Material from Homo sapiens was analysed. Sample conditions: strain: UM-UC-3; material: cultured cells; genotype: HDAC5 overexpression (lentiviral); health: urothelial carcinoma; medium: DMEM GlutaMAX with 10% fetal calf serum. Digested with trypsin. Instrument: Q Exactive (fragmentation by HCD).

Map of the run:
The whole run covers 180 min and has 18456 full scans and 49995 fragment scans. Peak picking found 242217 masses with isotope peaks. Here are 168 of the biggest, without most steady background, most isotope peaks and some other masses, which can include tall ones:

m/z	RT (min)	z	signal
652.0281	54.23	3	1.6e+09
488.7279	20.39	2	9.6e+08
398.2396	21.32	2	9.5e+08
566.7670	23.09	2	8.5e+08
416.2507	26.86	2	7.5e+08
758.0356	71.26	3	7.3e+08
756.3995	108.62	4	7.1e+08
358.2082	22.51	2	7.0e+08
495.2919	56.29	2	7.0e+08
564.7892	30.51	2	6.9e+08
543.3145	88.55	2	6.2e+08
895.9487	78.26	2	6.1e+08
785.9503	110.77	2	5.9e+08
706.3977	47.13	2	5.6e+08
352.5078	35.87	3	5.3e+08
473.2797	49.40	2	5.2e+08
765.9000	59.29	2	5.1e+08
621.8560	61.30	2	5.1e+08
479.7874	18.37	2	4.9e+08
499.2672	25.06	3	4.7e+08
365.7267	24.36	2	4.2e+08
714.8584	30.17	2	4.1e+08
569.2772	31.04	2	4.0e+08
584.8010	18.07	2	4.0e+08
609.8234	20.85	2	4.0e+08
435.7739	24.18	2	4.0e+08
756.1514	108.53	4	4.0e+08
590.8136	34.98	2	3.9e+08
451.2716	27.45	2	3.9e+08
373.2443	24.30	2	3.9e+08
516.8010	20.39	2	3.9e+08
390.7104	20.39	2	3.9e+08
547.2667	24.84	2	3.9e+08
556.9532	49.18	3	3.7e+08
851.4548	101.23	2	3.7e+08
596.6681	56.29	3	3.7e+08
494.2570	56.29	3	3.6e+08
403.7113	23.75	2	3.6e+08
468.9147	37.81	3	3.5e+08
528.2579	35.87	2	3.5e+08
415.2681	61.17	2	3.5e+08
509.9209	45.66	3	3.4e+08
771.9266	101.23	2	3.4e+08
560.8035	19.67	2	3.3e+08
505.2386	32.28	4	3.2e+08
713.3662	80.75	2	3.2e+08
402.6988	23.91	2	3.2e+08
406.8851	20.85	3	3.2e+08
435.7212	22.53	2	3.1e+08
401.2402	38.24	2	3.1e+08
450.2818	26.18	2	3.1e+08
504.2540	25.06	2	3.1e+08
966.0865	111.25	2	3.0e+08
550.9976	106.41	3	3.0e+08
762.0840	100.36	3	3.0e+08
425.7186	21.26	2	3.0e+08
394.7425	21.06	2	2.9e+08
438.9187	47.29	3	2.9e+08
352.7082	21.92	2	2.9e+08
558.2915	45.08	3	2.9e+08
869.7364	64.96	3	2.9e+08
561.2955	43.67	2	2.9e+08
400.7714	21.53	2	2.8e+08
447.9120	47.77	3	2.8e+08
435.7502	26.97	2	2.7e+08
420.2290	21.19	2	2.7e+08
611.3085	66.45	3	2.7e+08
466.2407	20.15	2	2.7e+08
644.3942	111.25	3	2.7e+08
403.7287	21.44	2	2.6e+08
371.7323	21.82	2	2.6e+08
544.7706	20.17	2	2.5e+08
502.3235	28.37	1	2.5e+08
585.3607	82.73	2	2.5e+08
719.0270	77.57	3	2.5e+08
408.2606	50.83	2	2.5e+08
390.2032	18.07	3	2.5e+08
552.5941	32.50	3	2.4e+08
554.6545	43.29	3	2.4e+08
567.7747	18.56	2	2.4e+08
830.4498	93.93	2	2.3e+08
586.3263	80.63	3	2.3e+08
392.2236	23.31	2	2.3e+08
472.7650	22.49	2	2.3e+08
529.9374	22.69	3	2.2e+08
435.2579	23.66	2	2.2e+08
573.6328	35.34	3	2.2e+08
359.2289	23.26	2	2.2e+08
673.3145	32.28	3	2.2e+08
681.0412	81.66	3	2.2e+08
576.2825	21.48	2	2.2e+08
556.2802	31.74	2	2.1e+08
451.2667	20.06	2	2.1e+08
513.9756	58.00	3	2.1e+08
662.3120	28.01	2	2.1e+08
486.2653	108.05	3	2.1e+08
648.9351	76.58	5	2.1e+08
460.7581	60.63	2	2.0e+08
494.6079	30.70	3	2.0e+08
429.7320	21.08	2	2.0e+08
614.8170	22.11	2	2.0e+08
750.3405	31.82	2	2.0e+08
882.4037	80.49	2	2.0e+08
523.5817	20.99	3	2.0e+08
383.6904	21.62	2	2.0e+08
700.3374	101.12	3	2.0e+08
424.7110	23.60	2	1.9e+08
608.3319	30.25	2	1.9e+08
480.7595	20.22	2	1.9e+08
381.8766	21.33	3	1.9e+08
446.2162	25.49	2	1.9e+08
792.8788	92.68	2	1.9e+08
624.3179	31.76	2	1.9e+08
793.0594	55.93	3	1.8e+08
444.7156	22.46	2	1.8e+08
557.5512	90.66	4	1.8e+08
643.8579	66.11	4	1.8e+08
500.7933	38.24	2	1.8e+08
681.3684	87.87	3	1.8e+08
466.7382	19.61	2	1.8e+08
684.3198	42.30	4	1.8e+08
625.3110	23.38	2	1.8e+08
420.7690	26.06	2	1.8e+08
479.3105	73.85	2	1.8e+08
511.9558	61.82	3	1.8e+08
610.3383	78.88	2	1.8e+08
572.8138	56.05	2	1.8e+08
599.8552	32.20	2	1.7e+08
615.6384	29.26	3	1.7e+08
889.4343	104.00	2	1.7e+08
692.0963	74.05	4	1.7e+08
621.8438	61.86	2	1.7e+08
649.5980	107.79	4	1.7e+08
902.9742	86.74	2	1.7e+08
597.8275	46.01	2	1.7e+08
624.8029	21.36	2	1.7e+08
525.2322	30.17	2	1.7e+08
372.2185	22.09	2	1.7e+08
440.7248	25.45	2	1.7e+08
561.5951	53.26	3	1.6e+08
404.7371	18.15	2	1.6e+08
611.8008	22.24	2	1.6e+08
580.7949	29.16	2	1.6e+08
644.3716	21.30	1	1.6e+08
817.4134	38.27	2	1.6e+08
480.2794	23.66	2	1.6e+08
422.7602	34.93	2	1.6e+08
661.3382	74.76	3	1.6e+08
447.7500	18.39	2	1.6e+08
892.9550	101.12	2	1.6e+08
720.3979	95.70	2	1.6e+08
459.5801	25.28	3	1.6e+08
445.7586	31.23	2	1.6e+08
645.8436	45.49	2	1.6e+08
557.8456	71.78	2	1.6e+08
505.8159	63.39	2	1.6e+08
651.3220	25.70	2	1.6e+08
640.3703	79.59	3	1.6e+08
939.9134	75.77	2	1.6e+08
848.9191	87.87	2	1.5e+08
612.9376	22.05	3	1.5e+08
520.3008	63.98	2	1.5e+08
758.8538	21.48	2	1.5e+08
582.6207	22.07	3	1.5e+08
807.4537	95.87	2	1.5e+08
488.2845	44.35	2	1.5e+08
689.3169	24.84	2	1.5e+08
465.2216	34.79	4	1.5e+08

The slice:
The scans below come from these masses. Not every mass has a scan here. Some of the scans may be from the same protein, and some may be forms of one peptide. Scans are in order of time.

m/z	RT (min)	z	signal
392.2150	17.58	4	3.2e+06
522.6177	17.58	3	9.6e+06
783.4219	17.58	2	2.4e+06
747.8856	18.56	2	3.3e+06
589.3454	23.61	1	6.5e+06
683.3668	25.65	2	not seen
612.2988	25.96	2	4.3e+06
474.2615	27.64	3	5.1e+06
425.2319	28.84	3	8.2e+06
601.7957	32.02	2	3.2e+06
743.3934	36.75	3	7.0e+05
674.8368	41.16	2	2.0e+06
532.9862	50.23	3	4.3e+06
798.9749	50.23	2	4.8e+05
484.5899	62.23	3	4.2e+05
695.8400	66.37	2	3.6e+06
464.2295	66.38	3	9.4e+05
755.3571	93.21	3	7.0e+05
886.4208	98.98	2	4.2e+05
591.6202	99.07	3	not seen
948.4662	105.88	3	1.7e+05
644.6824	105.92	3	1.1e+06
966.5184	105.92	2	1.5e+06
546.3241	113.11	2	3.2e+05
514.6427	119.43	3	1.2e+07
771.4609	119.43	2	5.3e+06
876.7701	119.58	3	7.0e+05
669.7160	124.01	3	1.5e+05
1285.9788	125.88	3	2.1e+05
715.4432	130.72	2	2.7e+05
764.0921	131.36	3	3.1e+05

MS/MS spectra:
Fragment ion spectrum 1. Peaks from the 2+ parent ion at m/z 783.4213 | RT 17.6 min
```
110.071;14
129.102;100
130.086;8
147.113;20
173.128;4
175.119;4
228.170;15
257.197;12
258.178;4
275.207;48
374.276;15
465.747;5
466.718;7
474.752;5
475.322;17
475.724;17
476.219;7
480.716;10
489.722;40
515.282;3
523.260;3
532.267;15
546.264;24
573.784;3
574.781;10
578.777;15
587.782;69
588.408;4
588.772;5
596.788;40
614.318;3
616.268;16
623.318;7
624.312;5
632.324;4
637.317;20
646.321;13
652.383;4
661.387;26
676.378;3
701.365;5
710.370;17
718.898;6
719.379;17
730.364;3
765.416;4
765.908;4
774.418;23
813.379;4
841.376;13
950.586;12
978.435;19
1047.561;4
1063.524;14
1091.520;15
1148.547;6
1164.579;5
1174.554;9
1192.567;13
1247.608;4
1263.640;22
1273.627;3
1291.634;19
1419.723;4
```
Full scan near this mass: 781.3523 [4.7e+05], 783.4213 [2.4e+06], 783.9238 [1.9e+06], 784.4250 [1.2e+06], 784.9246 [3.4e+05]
Sequence: EDSQRPGAHLTVKK
Estimated probability: 99%
Competing matches: -
Protein: Heterogeneous nuclear ribonucleoprotein A1 (HNRNPA1, P09651) (or a close relative)
Identified fragments:
110.071,immonium H
129.102,y1-H2O
130.086,y1-NH3
147.113,y1
228.170,internal VK
257.197,y2-H2O
258.178,y2-NH3
275.207,y2
374.276,y3
475.322,y4
480.716,b9-H2O^2
489.722,b9^2
546.264,b10^2
587.782,b11-H2O^2
588.408,y5
596.788,b11^2
616.268,b5
637.317,b12-H2O^2
646.321,b12^2
652.383,y12-H2O^2
661.387,y12^2
701.365,b13-H2O^2
710.370,b13^2
718.898,y13^2
774.418,precursor-H2O^2
813.379,a8
841.376,b8
978.435,b9
1063.524,a10
1091.520,b10
1164.579,a11
1174.554,b11-H2O
1192.567,b11
1263.640,a12
1273.627,b12-H2O
1291.634,b12
1419.723,b13

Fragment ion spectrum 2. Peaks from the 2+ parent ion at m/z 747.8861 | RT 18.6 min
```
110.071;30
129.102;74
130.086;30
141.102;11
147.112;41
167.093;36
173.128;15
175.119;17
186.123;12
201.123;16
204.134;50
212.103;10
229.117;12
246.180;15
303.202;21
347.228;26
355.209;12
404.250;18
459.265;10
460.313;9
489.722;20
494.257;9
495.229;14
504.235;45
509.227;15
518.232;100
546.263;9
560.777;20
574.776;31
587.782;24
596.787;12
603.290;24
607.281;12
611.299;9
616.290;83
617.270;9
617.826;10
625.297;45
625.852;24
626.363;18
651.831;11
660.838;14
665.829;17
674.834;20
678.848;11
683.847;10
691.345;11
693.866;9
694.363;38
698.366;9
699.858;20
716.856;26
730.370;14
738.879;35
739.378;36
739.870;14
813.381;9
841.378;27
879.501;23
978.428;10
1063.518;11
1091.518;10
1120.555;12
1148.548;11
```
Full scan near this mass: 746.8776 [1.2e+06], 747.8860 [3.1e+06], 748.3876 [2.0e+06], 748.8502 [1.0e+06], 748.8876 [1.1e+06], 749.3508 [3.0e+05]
Compared with scan 1, the neutral mass is about 71.07 Da lighter. The peaks in common include that scan's b8 and y1. Shifted by that mass, divided by the ion's charge: scan 1's b13^2 to 674.834 (b12^2 here), y12^2 to 625.852 (y11^2 here).
Sequence: EDSQRPGAH(+57.02)LTVK
Estimated probability: 70%
Competing matches: -
Protein: Heterogeneous nuclear ribonucleoprotein A1 (HNRNPA1, P09651) (or a close relative), if the peptide is right
Identified fragments:
110.071,immonium H
129.102,y1-H2O
130.086,y1-NH3
147.112,y1
173.128,internal TV-CO
201.123,internal TV
246.180,y2
347.228,y3
460.313,y4
509.227,b9-H2O^2
518.232,b9^2
574.776,b10^2
616.290,b11-H2O^2
625.297,b11^2
625.852,y11^2
665.829,b12-H2O^2
674.834,b12^2
738.879,precursor-H2O^2
739.378,precursor-NH3^2
813.381,a8
841.378,b8
879.501,y8
1120.555,a10
1148.548,b10

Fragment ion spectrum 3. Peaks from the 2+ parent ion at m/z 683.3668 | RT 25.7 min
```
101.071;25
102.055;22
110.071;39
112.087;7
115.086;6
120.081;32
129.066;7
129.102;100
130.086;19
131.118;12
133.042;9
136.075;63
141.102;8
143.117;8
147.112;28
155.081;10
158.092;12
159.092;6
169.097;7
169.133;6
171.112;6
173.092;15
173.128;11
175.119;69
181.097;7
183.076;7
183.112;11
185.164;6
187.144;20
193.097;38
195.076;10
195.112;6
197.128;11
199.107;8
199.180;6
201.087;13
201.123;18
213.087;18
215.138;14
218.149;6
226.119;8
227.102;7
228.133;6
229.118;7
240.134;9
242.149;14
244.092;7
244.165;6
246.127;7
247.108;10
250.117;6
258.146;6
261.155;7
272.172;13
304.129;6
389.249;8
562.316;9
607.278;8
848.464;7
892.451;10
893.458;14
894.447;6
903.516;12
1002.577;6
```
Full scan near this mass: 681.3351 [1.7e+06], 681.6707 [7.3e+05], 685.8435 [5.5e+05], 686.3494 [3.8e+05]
Sequence: EAYVELVHHIR
Estimated probability: 99%
Competing matches: -
Protein: Mitochondrial tRNA methylthiotransferase CDK5RAP1 (CDK5RAP1, Q96SZ6)
Identified fragments:
102.055,a1
110.071,immonium H
112.087,immonium R-NH3
136.075,immonium Y
158.092,y1-NH3
173.092,a2
175.119,y1
183.076,b2-H2O
201.087,b2
562.316,y4
903.516,y7
1002.577,y8

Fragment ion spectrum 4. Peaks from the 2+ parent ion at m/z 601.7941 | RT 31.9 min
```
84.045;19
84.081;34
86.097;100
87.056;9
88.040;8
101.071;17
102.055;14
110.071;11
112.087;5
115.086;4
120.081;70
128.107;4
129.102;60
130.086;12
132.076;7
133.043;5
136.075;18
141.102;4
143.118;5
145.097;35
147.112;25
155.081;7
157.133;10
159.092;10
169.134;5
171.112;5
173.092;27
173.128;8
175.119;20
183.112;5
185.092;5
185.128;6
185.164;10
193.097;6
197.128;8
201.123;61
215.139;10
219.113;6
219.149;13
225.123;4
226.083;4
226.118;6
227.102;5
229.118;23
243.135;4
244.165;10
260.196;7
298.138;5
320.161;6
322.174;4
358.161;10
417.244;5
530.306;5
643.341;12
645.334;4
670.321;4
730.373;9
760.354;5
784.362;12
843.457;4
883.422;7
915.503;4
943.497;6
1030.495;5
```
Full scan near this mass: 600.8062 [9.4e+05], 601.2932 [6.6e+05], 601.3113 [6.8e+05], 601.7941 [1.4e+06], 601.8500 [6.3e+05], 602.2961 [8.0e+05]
Sequence: TAFVNSC(+57.02)YIK
Estimated probability: 90%
Competing matches: -
Protein: Large ribosomal subunit protein mL44 (MRPL44, Q9H9J2)
Identified fragments:
84.081,immonium K-NH3
86.097,immonium L/I
87.056,immonium N
120.081,immonium F
129.102,y1-H2O
130.086,y1-NH3
133.043,immonium C(cam)
136.075,immonium Y
145.097,a2
147.112,y1
155.081,b2-H2O
173.092,b2
260.196,y2
320.161,b3
670.321,y5
784.362,y6
1030.495,y8
Looks chimeric with: DIELSPEAQAK [z=2] - b2 229.118, b3 358.161, y4 417.244, y6 643.341, y7 730.373, y8 843.457

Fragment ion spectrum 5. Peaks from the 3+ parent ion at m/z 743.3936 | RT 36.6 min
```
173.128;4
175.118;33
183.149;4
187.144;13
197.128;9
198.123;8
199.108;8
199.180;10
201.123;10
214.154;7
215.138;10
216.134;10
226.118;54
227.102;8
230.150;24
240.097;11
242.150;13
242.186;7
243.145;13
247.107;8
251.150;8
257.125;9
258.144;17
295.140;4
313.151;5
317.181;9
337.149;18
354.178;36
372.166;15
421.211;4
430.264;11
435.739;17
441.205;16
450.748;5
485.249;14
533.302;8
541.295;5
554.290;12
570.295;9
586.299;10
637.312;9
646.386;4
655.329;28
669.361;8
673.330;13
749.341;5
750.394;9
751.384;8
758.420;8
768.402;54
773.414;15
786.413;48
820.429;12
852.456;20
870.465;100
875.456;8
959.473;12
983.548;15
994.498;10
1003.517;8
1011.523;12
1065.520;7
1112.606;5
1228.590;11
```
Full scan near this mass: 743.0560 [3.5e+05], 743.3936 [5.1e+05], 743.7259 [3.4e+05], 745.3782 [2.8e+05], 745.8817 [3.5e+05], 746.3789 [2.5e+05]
Sequence: (+57.02)-VILHLKEDQTEYLEERR
Estimated probability: 10%
Competing matches: VILH(+57.02)LKEDQTEYLEERR, 10%
Too few site-determining ions to place the modification firmly.
Protein: Heat shock protein HSP 90-alpha (HSP90AA1, P07900) (or a close relative), if the peptide is right
Identified fragments (best match):
175.118,y1
242.186,a2
820.429,b13^2
994.498,y7

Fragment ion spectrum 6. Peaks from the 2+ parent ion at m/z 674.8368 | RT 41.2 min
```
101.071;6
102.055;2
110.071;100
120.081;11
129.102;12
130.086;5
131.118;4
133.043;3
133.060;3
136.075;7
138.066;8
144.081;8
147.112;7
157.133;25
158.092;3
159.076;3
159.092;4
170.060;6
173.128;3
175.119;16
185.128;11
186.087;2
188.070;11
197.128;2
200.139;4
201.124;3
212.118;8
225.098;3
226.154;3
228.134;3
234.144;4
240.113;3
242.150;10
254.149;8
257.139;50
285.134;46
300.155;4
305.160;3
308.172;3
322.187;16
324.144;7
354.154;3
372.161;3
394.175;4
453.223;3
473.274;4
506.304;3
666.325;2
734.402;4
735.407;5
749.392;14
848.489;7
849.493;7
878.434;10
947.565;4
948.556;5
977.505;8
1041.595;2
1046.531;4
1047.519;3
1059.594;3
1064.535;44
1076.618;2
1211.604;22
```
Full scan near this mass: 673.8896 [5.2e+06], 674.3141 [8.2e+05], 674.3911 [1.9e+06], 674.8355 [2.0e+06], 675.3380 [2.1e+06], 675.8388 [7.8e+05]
Sequence: HFSVEGQLEFR
Estimated probability: 99%
Competing matches: -
Protein: Heat shock protein HSP 90-alpha (HSP90AA1, P07900) (or a close relative)
Identified fragments:
101.071,immonium Q
102.055,immonium E
110.071,immonium H
120.081,immonium F
158.092,y1-NH3
175.119,y1
186.087,internal GQ
242.150,internal QL
257.139,a2
285.134,b2
305.160,y2-NH3
322.187,y2
354.154,b3-H2O
453.223,b4-H2O
666.325,precursor-NH3^2
749.392,y6
878.434,y7
977.505,y8
1046.531,y9-H2O
1064.535,y9
1211.604,y10

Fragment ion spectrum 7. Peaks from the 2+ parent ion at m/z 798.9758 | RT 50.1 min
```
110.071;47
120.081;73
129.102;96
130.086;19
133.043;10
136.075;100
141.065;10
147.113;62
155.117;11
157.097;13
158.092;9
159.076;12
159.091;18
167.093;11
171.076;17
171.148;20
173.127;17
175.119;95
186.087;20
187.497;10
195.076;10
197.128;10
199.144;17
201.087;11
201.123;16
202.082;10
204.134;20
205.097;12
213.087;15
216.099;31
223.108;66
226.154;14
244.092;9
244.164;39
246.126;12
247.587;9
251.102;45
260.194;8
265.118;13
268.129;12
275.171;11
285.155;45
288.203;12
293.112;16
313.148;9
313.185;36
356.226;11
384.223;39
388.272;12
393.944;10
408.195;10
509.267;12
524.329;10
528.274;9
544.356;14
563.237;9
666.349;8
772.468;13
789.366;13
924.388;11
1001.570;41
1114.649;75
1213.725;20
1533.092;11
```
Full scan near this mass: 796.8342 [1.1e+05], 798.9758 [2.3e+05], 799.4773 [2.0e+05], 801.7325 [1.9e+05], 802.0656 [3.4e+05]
Sequence: VVNAVLTQIDQIKR
Estimated probability: 99%
Competing matches: -
Protein: Pachytene checkpoint protein 2 homolog (TRIP13, Q15645)
Identified fragments:
158.092,y1-NH3
171.148,a2
175.119,y1
199.144,b2
285.155,internal VNA
313.185,b3
356.226,a4
384.223,b4
544.356,y4
772.468,y6
1001.570,y8
1114.649,y9
1213.725,y10

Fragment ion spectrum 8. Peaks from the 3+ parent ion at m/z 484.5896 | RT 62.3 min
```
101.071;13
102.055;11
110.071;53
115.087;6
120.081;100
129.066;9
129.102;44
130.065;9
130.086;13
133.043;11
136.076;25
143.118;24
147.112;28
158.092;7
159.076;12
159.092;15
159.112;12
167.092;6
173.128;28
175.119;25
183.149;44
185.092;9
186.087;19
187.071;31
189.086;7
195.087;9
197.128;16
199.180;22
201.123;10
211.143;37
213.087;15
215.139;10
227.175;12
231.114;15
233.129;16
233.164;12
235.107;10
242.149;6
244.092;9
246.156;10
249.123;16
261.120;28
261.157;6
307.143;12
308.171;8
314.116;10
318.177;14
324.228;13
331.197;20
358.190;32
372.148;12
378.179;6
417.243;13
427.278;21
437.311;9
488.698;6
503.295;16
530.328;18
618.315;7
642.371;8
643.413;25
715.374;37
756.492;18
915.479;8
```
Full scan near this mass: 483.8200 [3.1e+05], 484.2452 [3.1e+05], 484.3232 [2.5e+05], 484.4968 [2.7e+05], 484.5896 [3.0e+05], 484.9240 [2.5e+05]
Sequence: EFLFSLPDKEAR
Estimated probability: 99%
Competing matches: -
Protein: ATPase family AAA domain-containing protein 2 (ATAD2, Q6PL18)
Identified fragments:
102.055,a1
120.081,immonium F
158.092,y1-NH3
175.119,y1
246.156,y2
249.123,a2
358.190,y6^2
503.295,y4
618.315,y5
715.374,y6
915.479,y8

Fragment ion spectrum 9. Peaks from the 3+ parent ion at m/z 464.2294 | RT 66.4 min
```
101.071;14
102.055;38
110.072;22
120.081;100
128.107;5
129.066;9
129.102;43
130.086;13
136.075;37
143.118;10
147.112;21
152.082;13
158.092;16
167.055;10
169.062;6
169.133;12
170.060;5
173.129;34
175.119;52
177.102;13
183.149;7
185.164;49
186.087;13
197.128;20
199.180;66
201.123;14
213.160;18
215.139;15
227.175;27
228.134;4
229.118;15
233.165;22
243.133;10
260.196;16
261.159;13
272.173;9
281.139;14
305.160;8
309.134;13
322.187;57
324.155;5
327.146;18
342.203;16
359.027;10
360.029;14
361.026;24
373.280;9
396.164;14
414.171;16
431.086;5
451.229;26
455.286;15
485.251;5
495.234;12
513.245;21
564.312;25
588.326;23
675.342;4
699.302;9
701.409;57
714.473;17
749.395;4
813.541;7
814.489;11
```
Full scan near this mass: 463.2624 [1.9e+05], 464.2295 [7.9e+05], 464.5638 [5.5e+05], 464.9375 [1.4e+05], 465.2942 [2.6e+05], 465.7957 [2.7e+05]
Relative to scan 6, the neutral mass is about 42.01 Da heavier. The peaks in common include that scan's y1, y2 and y6. Shifted by that mass: scan 6's b2 to 327.146.
Sequence: (+42.01)-HFSVEGQLEFR
Estimated probability: 85%
Competing matches: -
Protein: Heat shock protein HSP 90-alpha (HSP90AA1, P07900) (or a close relative)
Identified fragments:
101.071,immonium Q
102.055,immonium E
110.072,immonium H
120.081,immonium F
152.082,a1
158.092,y1-NH3
175.119,y1
305.160,y2-NH3
309.134,b2-H2O
322.187,y2
327.146,b2
396.164,b3-H2O
451.229,y3
485.251,a4
495.234,b4-H2O
513.245,b4
564.312,y4
675.342,y5-NH3
699.302,b6
749.395,y6

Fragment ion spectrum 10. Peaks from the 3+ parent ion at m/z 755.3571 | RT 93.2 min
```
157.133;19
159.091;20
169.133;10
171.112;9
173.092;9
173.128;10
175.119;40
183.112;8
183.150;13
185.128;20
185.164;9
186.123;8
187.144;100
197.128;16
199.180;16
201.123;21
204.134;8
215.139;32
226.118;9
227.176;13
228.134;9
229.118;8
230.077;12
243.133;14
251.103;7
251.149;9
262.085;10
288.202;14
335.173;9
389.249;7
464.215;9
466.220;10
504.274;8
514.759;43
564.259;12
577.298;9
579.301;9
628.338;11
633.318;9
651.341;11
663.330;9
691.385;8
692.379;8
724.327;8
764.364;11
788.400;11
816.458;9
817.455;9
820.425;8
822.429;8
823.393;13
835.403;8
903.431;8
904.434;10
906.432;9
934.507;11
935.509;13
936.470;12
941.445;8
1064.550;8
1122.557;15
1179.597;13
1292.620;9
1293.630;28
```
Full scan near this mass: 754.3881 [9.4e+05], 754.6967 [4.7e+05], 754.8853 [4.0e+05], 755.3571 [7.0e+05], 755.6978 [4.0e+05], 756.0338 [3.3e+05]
Sequence: unassigned

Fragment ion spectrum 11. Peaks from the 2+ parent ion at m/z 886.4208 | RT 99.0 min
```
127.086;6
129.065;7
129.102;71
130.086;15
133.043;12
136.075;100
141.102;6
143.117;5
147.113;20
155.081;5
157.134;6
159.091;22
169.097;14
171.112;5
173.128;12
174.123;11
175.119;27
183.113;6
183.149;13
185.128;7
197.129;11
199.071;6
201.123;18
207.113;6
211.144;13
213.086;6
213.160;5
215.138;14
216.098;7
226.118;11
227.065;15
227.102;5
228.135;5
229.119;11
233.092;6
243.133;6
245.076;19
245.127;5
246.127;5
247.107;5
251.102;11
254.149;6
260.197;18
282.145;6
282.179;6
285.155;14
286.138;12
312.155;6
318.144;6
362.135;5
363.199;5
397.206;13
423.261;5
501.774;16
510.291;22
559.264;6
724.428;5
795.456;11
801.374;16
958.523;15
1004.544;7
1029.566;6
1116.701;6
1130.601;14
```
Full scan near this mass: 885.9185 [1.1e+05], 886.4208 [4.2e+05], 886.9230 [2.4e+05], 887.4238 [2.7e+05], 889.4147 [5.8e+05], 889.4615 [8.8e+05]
Sequence: EDYSFTAYATISYLK
Estimated probability: 99%
Competing matches: -
Protein: ATP-dependent DNA helicase Q1 (RECQL, P46063)
Identified fragments:
129.102,y1-H2O
130.086,y1-NH3
136.075,immonium Y
147.113,y1
227.065,b2-H2O
245.076,b2
260.197,y2
423.261,y3
510.291,y4
724.428,y6
795.456,y7
958.523,y8
1029.566,y9
1130.601,y10

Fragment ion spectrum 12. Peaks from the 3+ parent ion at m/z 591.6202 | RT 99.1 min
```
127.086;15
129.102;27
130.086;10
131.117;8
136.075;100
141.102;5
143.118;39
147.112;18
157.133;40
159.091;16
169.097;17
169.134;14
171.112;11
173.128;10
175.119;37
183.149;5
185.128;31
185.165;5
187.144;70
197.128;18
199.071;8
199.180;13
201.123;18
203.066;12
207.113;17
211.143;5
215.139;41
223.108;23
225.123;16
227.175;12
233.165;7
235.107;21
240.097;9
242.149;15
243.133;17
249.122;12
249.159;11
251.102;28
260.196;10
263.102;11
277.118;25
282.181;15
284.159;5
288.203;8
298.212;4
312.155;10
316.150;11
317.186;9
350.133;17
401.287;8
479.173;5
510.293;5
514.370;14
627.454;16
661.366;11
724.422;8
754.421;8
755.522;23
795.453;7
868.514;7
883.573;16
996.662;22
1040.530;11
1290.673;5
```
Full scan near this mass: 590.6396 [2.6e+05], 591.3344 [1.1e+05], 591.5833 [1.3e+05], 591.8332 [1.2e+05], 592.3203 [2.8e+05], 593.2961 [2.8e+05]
Sequence: EDYSFTAYATISYLK isolated at M+1
Estimated probability: 80%
Competing matches: -
Protein: ATP-dependent DNA helicase Q1 (RECQL, P46063), if the peptide is right
Identified fragments:
129.102,y1-H2O
130.086,y1-NH3
136.075,immonium Y
147.112,y1
260.196,y2
510.293,y4
724.422,y6
795.453,y7

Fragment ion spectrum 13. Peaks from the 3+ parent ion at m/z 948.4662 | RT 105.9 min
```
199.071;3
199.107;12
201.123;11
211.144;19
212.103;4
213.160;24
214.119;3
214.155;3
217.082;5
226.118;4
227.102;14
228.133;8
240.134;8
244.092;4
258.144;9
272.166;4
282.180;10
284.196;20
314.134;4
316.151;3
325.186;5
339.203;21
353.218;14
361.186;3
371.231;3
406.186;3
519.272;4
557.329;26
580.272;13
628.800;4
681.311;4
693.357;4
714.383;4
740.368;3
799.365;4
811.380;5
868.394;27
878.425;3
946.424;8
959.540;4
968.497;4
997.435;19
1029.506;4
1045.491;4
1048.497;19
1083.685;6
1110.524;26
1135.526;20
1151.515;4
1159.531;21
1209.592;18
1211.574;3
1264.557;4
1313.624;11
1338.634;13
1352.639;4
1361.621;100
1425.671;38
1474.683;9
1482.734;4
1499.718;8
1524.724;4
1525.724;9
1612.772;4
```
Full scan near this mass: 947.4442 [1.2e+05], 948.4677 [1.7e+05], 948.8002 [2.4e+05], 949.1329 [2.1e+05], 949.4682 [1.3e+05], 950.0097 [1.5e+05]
Sequence: DSENKGPAFVNPLIPESPEEEELFR
Estimated probability: 90%
Competing matches: -
Protein: Acyl-coenzyme A thioesterase 9, mitochondrial (ACOT9, Q9Y305)
Identified fragments:
226.118,internal GPA
314.134,internal PES
325.186,internal NPL
361.186,internal FVN
580.272,b11^2
628.800,b12^2
681.311,y11^2
693.357,y5
799.365,b8
946.424,b9
1045.491,b10
1048.497,y8
1135.526,y9
1159.531,b11
1264.557,y10
1352.639,b13-NH3
1361.621,y11
1474.683,y12
1482.734,b14

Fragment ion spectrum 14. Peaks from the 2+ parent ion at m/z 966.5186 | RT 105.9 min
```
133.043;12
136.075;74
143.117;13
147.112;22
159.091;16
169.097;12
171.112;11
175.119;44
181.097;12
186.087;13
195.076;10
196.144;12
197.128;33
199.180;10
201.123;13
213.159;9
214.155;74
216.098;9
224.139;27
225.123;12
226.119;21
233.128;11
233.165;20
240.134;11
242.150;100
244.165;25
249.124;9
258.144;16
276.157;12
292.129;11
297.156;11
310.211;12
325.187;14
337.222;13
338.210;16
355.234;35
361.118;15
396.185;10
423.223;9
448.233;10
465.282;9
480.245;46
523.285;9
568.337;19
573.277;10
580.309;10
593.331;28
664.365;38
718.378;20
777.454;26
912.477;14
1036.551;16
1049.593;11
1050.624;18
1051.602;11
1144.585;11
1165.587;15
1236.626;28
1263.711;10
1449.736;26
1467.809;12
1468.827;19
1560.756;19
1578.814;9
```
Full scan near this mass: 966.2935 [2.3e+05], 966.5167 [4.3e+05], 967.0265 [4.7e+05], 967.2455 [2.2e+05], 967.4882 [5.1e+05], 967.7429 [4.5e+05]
Sequence: QLIQGGVAEC(+57.02)VLALGFEK
Estimated probability: 99%
Competing matches: -
Protein: Sterol carrier protein 2 (SCP2, P22307)
Identified fragments:
133.043,immonium C(cam)
143.117,internal VA-CO
147.112,y1
171.112,internal VA
186.087,internal QG
213.159,internal VL
214.155,a2
224.139,b2-H2O
225.123,b2-NH3
242.150,b2
258.144,y2-H2O
276.157,y2
337.222,b3-H2O
338.210,b3-NH3
355.234,b3
361.118,internal AEC(+57.02)
423.223,y3
465.282,b4-H2O
480.245,y4
523.285,b5-NH3
580.309,b6-NH3
593.331,y5
664.365,y6
777.454,y7
1036.551,y9
1165.587,y10
1236.626,y11
1449.736,y14
1560.756,y15-NH3

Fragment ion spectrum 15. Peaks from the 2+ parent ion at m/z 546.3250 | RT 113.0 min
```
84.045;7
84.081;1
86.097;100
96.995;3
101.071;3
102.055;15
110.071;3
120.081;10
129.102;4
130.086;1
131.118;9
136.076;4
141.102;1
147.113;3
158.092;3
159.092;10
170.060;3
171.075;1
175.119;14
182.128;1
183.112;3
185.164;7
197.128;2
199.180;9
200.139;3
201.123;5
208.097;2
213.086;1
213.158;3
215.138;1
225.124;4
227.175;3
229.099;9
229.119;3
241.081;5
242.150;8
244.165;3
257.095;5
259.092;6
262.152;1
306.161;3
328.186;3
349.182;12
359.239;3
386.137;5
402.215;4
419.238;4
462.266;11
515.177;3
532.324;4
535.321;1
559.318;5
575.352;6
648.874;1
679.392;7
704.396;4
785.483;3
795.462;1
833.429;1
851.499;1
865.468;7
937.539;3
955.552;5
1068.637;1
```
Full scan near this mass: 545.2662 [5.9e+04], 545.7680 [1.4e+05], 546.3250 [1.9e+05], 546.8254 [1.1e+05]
Sequence: ILWFIPFR
Estimated probability: 99%
Competing matches: -
Protein: Palmitoyltransferase ZDHHC21 (ZDHHC21, Q8IVQ6)
Identified fragments:
86.097,immonium L/I
120.081,immonium F
158.092,y1-NH3
159.092,immonium W
175.119,y1
199.180,a2
227.175,b2
402.215,y3-NH3
419.238,y3
532.324,y4
679.392,y5
865.468,y6

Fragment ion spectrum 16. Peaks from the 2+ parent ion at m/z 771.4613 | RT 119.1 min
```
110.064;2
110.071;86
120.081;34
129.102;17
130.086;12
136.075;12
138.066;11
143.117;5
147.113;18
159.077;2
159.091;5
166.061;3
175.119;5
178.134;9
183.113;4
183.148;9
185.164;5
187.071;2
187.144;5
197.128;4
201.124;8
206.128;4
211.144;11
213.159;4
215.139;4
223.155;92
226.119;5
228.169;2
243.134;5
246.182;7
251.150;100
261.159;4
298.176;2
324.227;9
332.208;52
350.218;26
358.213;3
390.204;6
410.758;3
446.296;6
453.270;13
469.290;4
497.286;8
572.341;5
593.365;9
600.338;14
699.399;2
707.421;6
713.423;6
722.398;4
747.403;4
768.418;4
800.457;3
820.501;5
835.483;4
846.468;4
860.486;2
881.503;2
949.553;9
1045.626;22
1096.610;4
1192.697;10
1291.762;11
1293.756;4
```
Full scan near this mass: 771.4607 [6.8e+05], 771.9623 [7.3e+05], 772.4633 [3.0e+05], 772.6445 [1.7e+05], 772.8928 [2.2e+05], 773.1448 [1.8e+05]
Sequence: HLVFPLLEFLSVK
Estimated probability: 99%
Competing matches: -
Protein: Eukaryotic translation initiation factor 3 subunit E (EIF3E, P60228)
Identified fragments:
110.071,immonium H
120.081,immonium F
129.102,y1-H2O
130.086,y1-NH3
147.113,y1
183.113,internal LS-H2O
183.148,internal PL-CO
185.164,internal LV-CO
201.124,internal LS
211.144,internal PL
213.159,internal LV
215.139,internal LE-CO
223.155,a2
228.169,y2-H2O
243.134,internal LE
246.182,y2
251.150,b2
261.159,internal FL
324.227,internal PLL
332.208,b3-H2O
350.218,b3
358.213,internal FPL
390.204,internal LEF
410.758,b7^2
446.296,y4
453.270,internal PLLE
469.290,a4
497.286,b4
593.365,y5
600.338,internal PLLEF
707.421,b6
713.423,internal PLLEFL
722.398,y6
820.501,b7
835.483,y7
949.553,b8
1045.626,y9
1096.610,b9
1192.697,y10
1291.762,y11

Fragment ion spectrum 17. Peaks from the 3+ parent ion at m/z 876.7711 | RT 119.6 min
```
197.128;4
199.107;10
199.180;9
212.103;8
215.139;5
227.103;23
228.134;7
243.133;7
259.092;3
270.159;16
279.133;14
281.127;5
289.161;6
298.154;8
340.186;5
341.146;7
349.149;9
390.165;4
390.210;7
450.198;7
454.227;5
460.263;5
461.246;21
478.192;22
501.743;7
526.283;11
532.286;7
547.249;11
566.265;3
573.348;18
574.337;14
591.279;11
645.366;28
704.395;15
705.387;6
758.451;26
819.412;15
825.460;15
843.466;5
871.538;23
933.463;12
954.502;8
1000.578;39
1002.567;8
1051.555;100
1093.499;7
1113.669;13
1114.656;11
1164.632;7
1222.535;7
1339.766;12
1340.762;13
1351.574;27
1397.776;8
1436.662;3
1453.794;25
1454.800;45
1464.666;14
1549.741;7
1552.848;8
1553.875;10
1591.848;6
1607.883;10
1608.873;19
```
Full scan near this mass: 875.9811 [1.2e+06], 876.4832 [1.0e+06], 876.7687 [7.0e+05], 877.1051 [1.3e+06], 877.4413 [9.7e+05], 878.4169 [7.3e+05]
Sequence: (+57.02)-RVFIMDNC(+57.02)EELIPEYLNFIR
Estimated probability: 65%
Competing matches: -
Protein: Heat shock protein HSP 90-alpha (HSP90AA1, P07900), if the peptide is right
Identified fragments:
340.186,internal IPE
390.165,internal PEY
460.263,b3
526.283,y8^2
532.286,y4-NH3
547.249,b8^2
573.348,b4
645.366,y5-NH3
704.395,b5
819.412,b6
825.460,y6
933.463,b7
954.502,y7
1051.555,y8
1093.499,b8
1164.632,y9
1222.535,b9
1351.574,b10
1436.662,a11
1464.666,b11

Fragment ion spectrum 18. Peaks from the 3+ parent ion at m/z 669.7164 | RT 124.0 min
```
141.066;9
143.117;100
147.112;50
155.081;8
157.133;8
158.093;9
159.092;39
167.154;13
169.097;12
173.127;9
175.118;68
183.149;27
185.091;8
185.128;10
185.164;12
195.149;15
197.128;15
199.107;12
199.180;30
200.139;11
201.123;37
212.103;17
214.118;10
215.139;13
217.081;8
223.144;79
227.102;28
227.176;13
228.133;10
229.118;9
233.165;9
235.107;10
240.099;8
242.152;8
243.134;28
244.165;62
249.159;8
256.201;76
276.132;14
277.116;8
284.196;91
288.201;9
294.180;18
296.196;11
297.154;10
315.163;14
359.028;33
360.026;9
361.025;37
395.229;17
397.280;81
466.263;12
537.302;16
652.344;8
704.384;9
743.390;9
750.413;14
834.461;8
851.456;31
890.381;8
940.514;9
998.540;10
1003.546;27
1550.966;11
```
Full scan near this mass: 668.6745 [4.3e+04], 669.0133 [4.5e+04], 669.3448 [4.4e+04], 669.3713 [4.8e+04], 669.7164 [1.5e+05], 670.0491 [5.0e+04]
Sequence: (+57.02)-ILIIGGSIANFTNVAATFK
Estimated probability: 70%
Competing matches: -
Protein: ATP-citrate synthase (ACLY, P53396), if the peptide is right
Identified fragments:
143.117,a1
147.112,y1
228.133,internal IGG
256.201,a2
284.196,b2
294.180,y2
297.154,internal TNV-H2O
315.163,internal TNV
395.229,y3
397.280,b3
466.263,y4
537.302,y5
750.413,y7
851.456,y8

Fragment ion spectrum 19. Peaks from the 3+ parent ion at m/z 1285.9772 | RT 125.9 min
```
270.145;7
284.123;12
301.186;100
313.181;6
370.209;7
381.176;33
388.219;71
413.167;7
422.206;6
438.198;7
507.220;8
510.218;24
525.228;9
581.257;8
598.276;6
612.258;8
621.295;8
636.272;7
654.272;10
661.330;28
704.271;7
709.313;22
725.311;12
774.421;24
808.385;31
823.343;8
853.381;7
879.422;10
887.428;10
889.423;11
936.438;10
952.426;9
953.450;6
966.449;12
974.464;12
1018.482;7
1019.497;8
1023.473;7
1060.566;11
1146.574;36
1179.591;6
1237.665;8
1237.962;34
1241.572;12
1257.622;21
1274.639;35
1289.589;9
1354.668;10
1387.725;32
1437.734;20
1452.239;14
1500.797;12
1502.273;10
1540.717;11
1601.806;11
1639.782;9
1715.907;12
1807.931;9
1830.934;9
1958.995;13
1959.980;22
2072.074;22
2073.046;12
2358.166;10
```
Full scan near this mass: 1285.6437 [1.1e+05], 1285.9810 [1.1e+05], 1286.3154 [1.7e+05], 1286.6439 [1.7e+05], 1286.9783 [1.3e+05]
Sequence: SGPPGEEAQVASQFIADVIEN(+0.98)SQIIQKEDLC(+57.02)ISPGK
Estimated probability: 90%
Competing matches: SGPPGEEAQVASQFIADVIENSQIIQKEDLC(+57.02)ISPGK isolated at M+1, 5%
Deamidation and a 13C precursor both add about 1 Da.
Protein: Exosome complex component RRP43 (EXOSC8, Q96B26)
Identified fragments (best match):
284.123,internal PGE
301.186,y3
370.209,y4-H2O
381.176,internal PPGE
388.219,y4
413.167,internal PGEE
507.220,b6-H2O
510.218,internal PPGEE
525.228,b6
581.257,internal PPGEEA
612.258,internal PGEEAQ
636.272,b7-H2O
654.272,b7
661.330,y6
725.311,b8
774.421,y7
853.381,b9
952.426,b10
1018.482,y9
1023.473,b11
1146.574,y10
1179.591,y21^2
1257.622,y11-NH3
1274.639,y11
1387.725,y12
1500.797,y13
1502.273,y27^2
1601.806,y29^2
1715.907,y15
1807.931,y33^2
1830.934,y16
1959.980,y17
2073.046,y18
2358.166,y21

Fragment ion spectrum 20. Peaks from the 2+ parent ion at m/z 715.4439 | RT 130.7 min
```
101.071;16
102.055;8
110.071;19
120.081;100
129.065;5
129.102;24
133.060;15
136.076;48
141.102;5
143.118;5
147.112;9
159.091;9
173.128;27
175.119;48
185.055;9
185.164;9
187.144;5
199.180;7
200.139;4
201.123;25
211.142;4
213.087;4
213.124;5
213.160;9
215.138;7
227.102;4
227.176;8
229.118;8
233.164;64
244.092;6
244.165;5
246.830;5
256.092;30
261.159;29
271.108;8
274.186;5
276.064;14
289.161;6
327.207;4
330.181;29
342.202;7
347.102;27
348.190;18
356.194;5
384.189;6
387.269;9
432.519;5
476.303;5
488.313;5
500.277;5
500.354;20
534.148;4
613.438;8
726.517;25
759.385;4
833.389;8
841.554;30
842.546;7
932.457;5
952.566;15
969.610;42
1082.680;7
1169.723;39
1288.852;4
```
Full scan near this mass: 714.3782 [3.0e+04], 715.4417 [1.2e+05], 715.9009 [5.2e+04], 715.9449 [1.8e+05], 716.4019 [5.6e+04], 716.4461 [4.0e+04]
Sequence: LFSLQDLLLLVR
Estimated probability: 99%
Competing matches: -
Protein: Little elongation complex subunit 2 (ICE2, Q659A1)
Identified fragments:
101.071,immonium Q
120.081,immonium F
173.128,internal SL-CO
175.119,y1
185.164,internal LV-CO
199.180,internal LL-CO
201.123,internal SL
213.160,internal LV
227.176,internal LL
229.118,internal DL
233.164,a2
244.092,internal QD
261.159,b2
274.186,y2
330.181,b3-H2O
342.202,internal DLL
348.190,b3
387.269,y3
476.303,y8-H2O^2
500.354,y4
613.438,y5
726.517,y6
841.554,y7
969.610,y8
1082.680,y9
1169.723,y10

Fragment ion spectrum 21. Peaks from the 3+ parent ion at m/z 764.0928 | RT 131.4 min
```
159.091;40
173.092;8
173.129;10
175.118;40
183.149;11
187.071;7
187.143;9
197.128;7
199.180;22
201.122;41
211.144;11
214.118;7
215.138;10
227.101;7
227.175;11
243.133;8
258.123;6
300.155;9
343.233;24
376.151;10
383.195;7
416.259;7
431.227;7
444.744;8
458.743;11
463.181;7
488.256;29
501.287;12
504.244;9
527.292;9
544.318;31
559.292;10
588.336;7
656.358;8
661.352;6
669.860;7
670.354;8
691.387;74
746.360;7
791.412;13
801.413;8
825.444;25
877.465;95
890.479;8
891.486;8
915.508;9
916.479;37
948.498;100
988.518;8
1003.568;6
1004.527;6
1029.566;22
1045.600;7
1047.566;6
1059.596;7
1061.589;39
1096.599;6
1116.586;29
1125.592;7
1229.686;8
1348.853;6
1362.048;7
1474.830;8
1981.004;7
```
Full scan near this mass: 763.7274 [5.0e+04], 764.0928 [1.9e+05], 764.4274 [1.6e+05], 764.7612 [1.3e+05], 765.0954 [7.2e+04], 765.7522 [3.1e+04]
Sequence: LSPYDKLEGLLIAWFQQIR
Estimated probability: 99%
Competing matches: -
Protein: Major centromere autoantigen B (CENPB, P07199)
Identified fragments:
159.091,immonium W
173.129,a2
175.118,y1
187.071,internal EG
199.180,internal LL-CO
201.122,b2
215.138,internal LE-CO
227.175,internal LL
243.133,internal LE
258.123,internal AW
300.155,internal LEG
376.151,internal PYD
416.259,y3
463.181,internal SPYD
504.244,internal PYDK
527.292,y4-NH3
544.318,y4
691.387,y5
877.465,y6
915.508,y15^2
948.498,y7
988.518,y16-NH3^2
1061.589,y8
1116.586,b10
1229.686,b11

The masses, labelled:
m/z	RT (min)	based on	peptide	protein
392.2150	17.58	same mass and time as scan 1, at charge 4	EDSQRPGAHLTVKK	HNRNPA1 (or a close relative)
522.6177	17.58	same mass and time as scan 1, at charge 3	EDSQRPGAHLTVKK	HNRNPA1 (or a close relative)
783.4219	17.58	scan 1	EDSQRPGAHLTVKK	HNRNPA1 (or a close relative)
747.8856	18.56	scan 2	EDSQRPGAH(+57.02)LTVK (uncertain)	HNRNPA1 (or a close relative), if the peptide is right
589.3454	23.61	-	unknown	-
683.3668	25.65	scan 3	EAYVELVHHIR	CDK5RAP1
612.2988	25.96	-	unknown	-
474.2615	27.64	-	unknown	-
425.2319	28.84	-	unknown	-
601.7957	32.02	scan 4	TAFVNSC(+57.02)YIK	MRPL44
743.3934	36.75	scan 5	(+57.02)-VILHLKEDQTEYLEERR (only a guess)	HSP90AA1 (or a close relative), if the peptide is right
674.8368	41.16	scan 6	HFSVEGQLEFR	HSP90AA1 (or a close relative)
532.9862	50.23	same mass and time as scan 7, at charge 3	VVNAVLTQIDQIKR	TRIP13
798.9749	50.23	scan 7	VVNAVLTQIDQIKR	TRIP13
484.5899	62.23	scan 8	EFLFSLPDKEAR	ATAD2
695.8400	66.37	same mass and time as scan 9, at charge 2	(+42.01)-HFSVEGQLEFR	HSP90AA1 (or a close relative)
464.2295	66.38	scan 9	(+42.01)-HFSVEGQLEFR	HSP90AA1 (or a close relative)
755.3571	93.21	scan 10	unknown	-
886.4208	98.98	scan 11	EDYSFTAYATISYLK	RECQL
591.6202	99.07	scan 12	EDYSFTAYATISYLK isolated at M+1 (uncertain)	RECQL, if the peptide is right
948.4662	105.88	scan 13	DSENKGPAFVNPLIPESPEEEELFR	ACOT9
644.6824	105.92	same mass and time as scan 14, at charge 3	QLIQGGVAEC(+57.02)VLALGFEK	SCP2
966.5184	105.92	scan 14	QLIQGGVAEC(+57.02)VLALGFEK	SCP2
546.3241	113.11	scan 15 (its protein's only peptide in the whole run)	ILWFIPFR	ZDHHC21 (rests on one peptide)
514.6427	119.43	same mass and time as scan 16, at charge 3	HLVFPLLEFLSVK	EIF3E
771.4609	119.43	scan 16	HLVFPLLEFLSVK	EIF3E
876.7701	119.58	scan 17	(+57.02)-RVFIMDNC(+57.02)EELIPEYLNFIR (uncertain)	HSP90AA1, if the peptide is right
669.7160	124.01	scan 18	(+57.02)-ILIIGGSIANFTNVAATFK (uncertain)	ACLY, if the peptide is right
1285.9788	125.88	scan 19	SGPPGEEAQVASQFIADVIEN(+0.98)SQIIQKEDLC(+57.02)ISPGK	EXOSC8
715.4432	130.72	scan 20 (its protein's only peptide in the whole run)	LFSLQDLLLLVR	ICE2 (rests on one peptide)
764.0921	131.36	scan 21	LSPYDKLEGLLIAWFQQIR	CENPB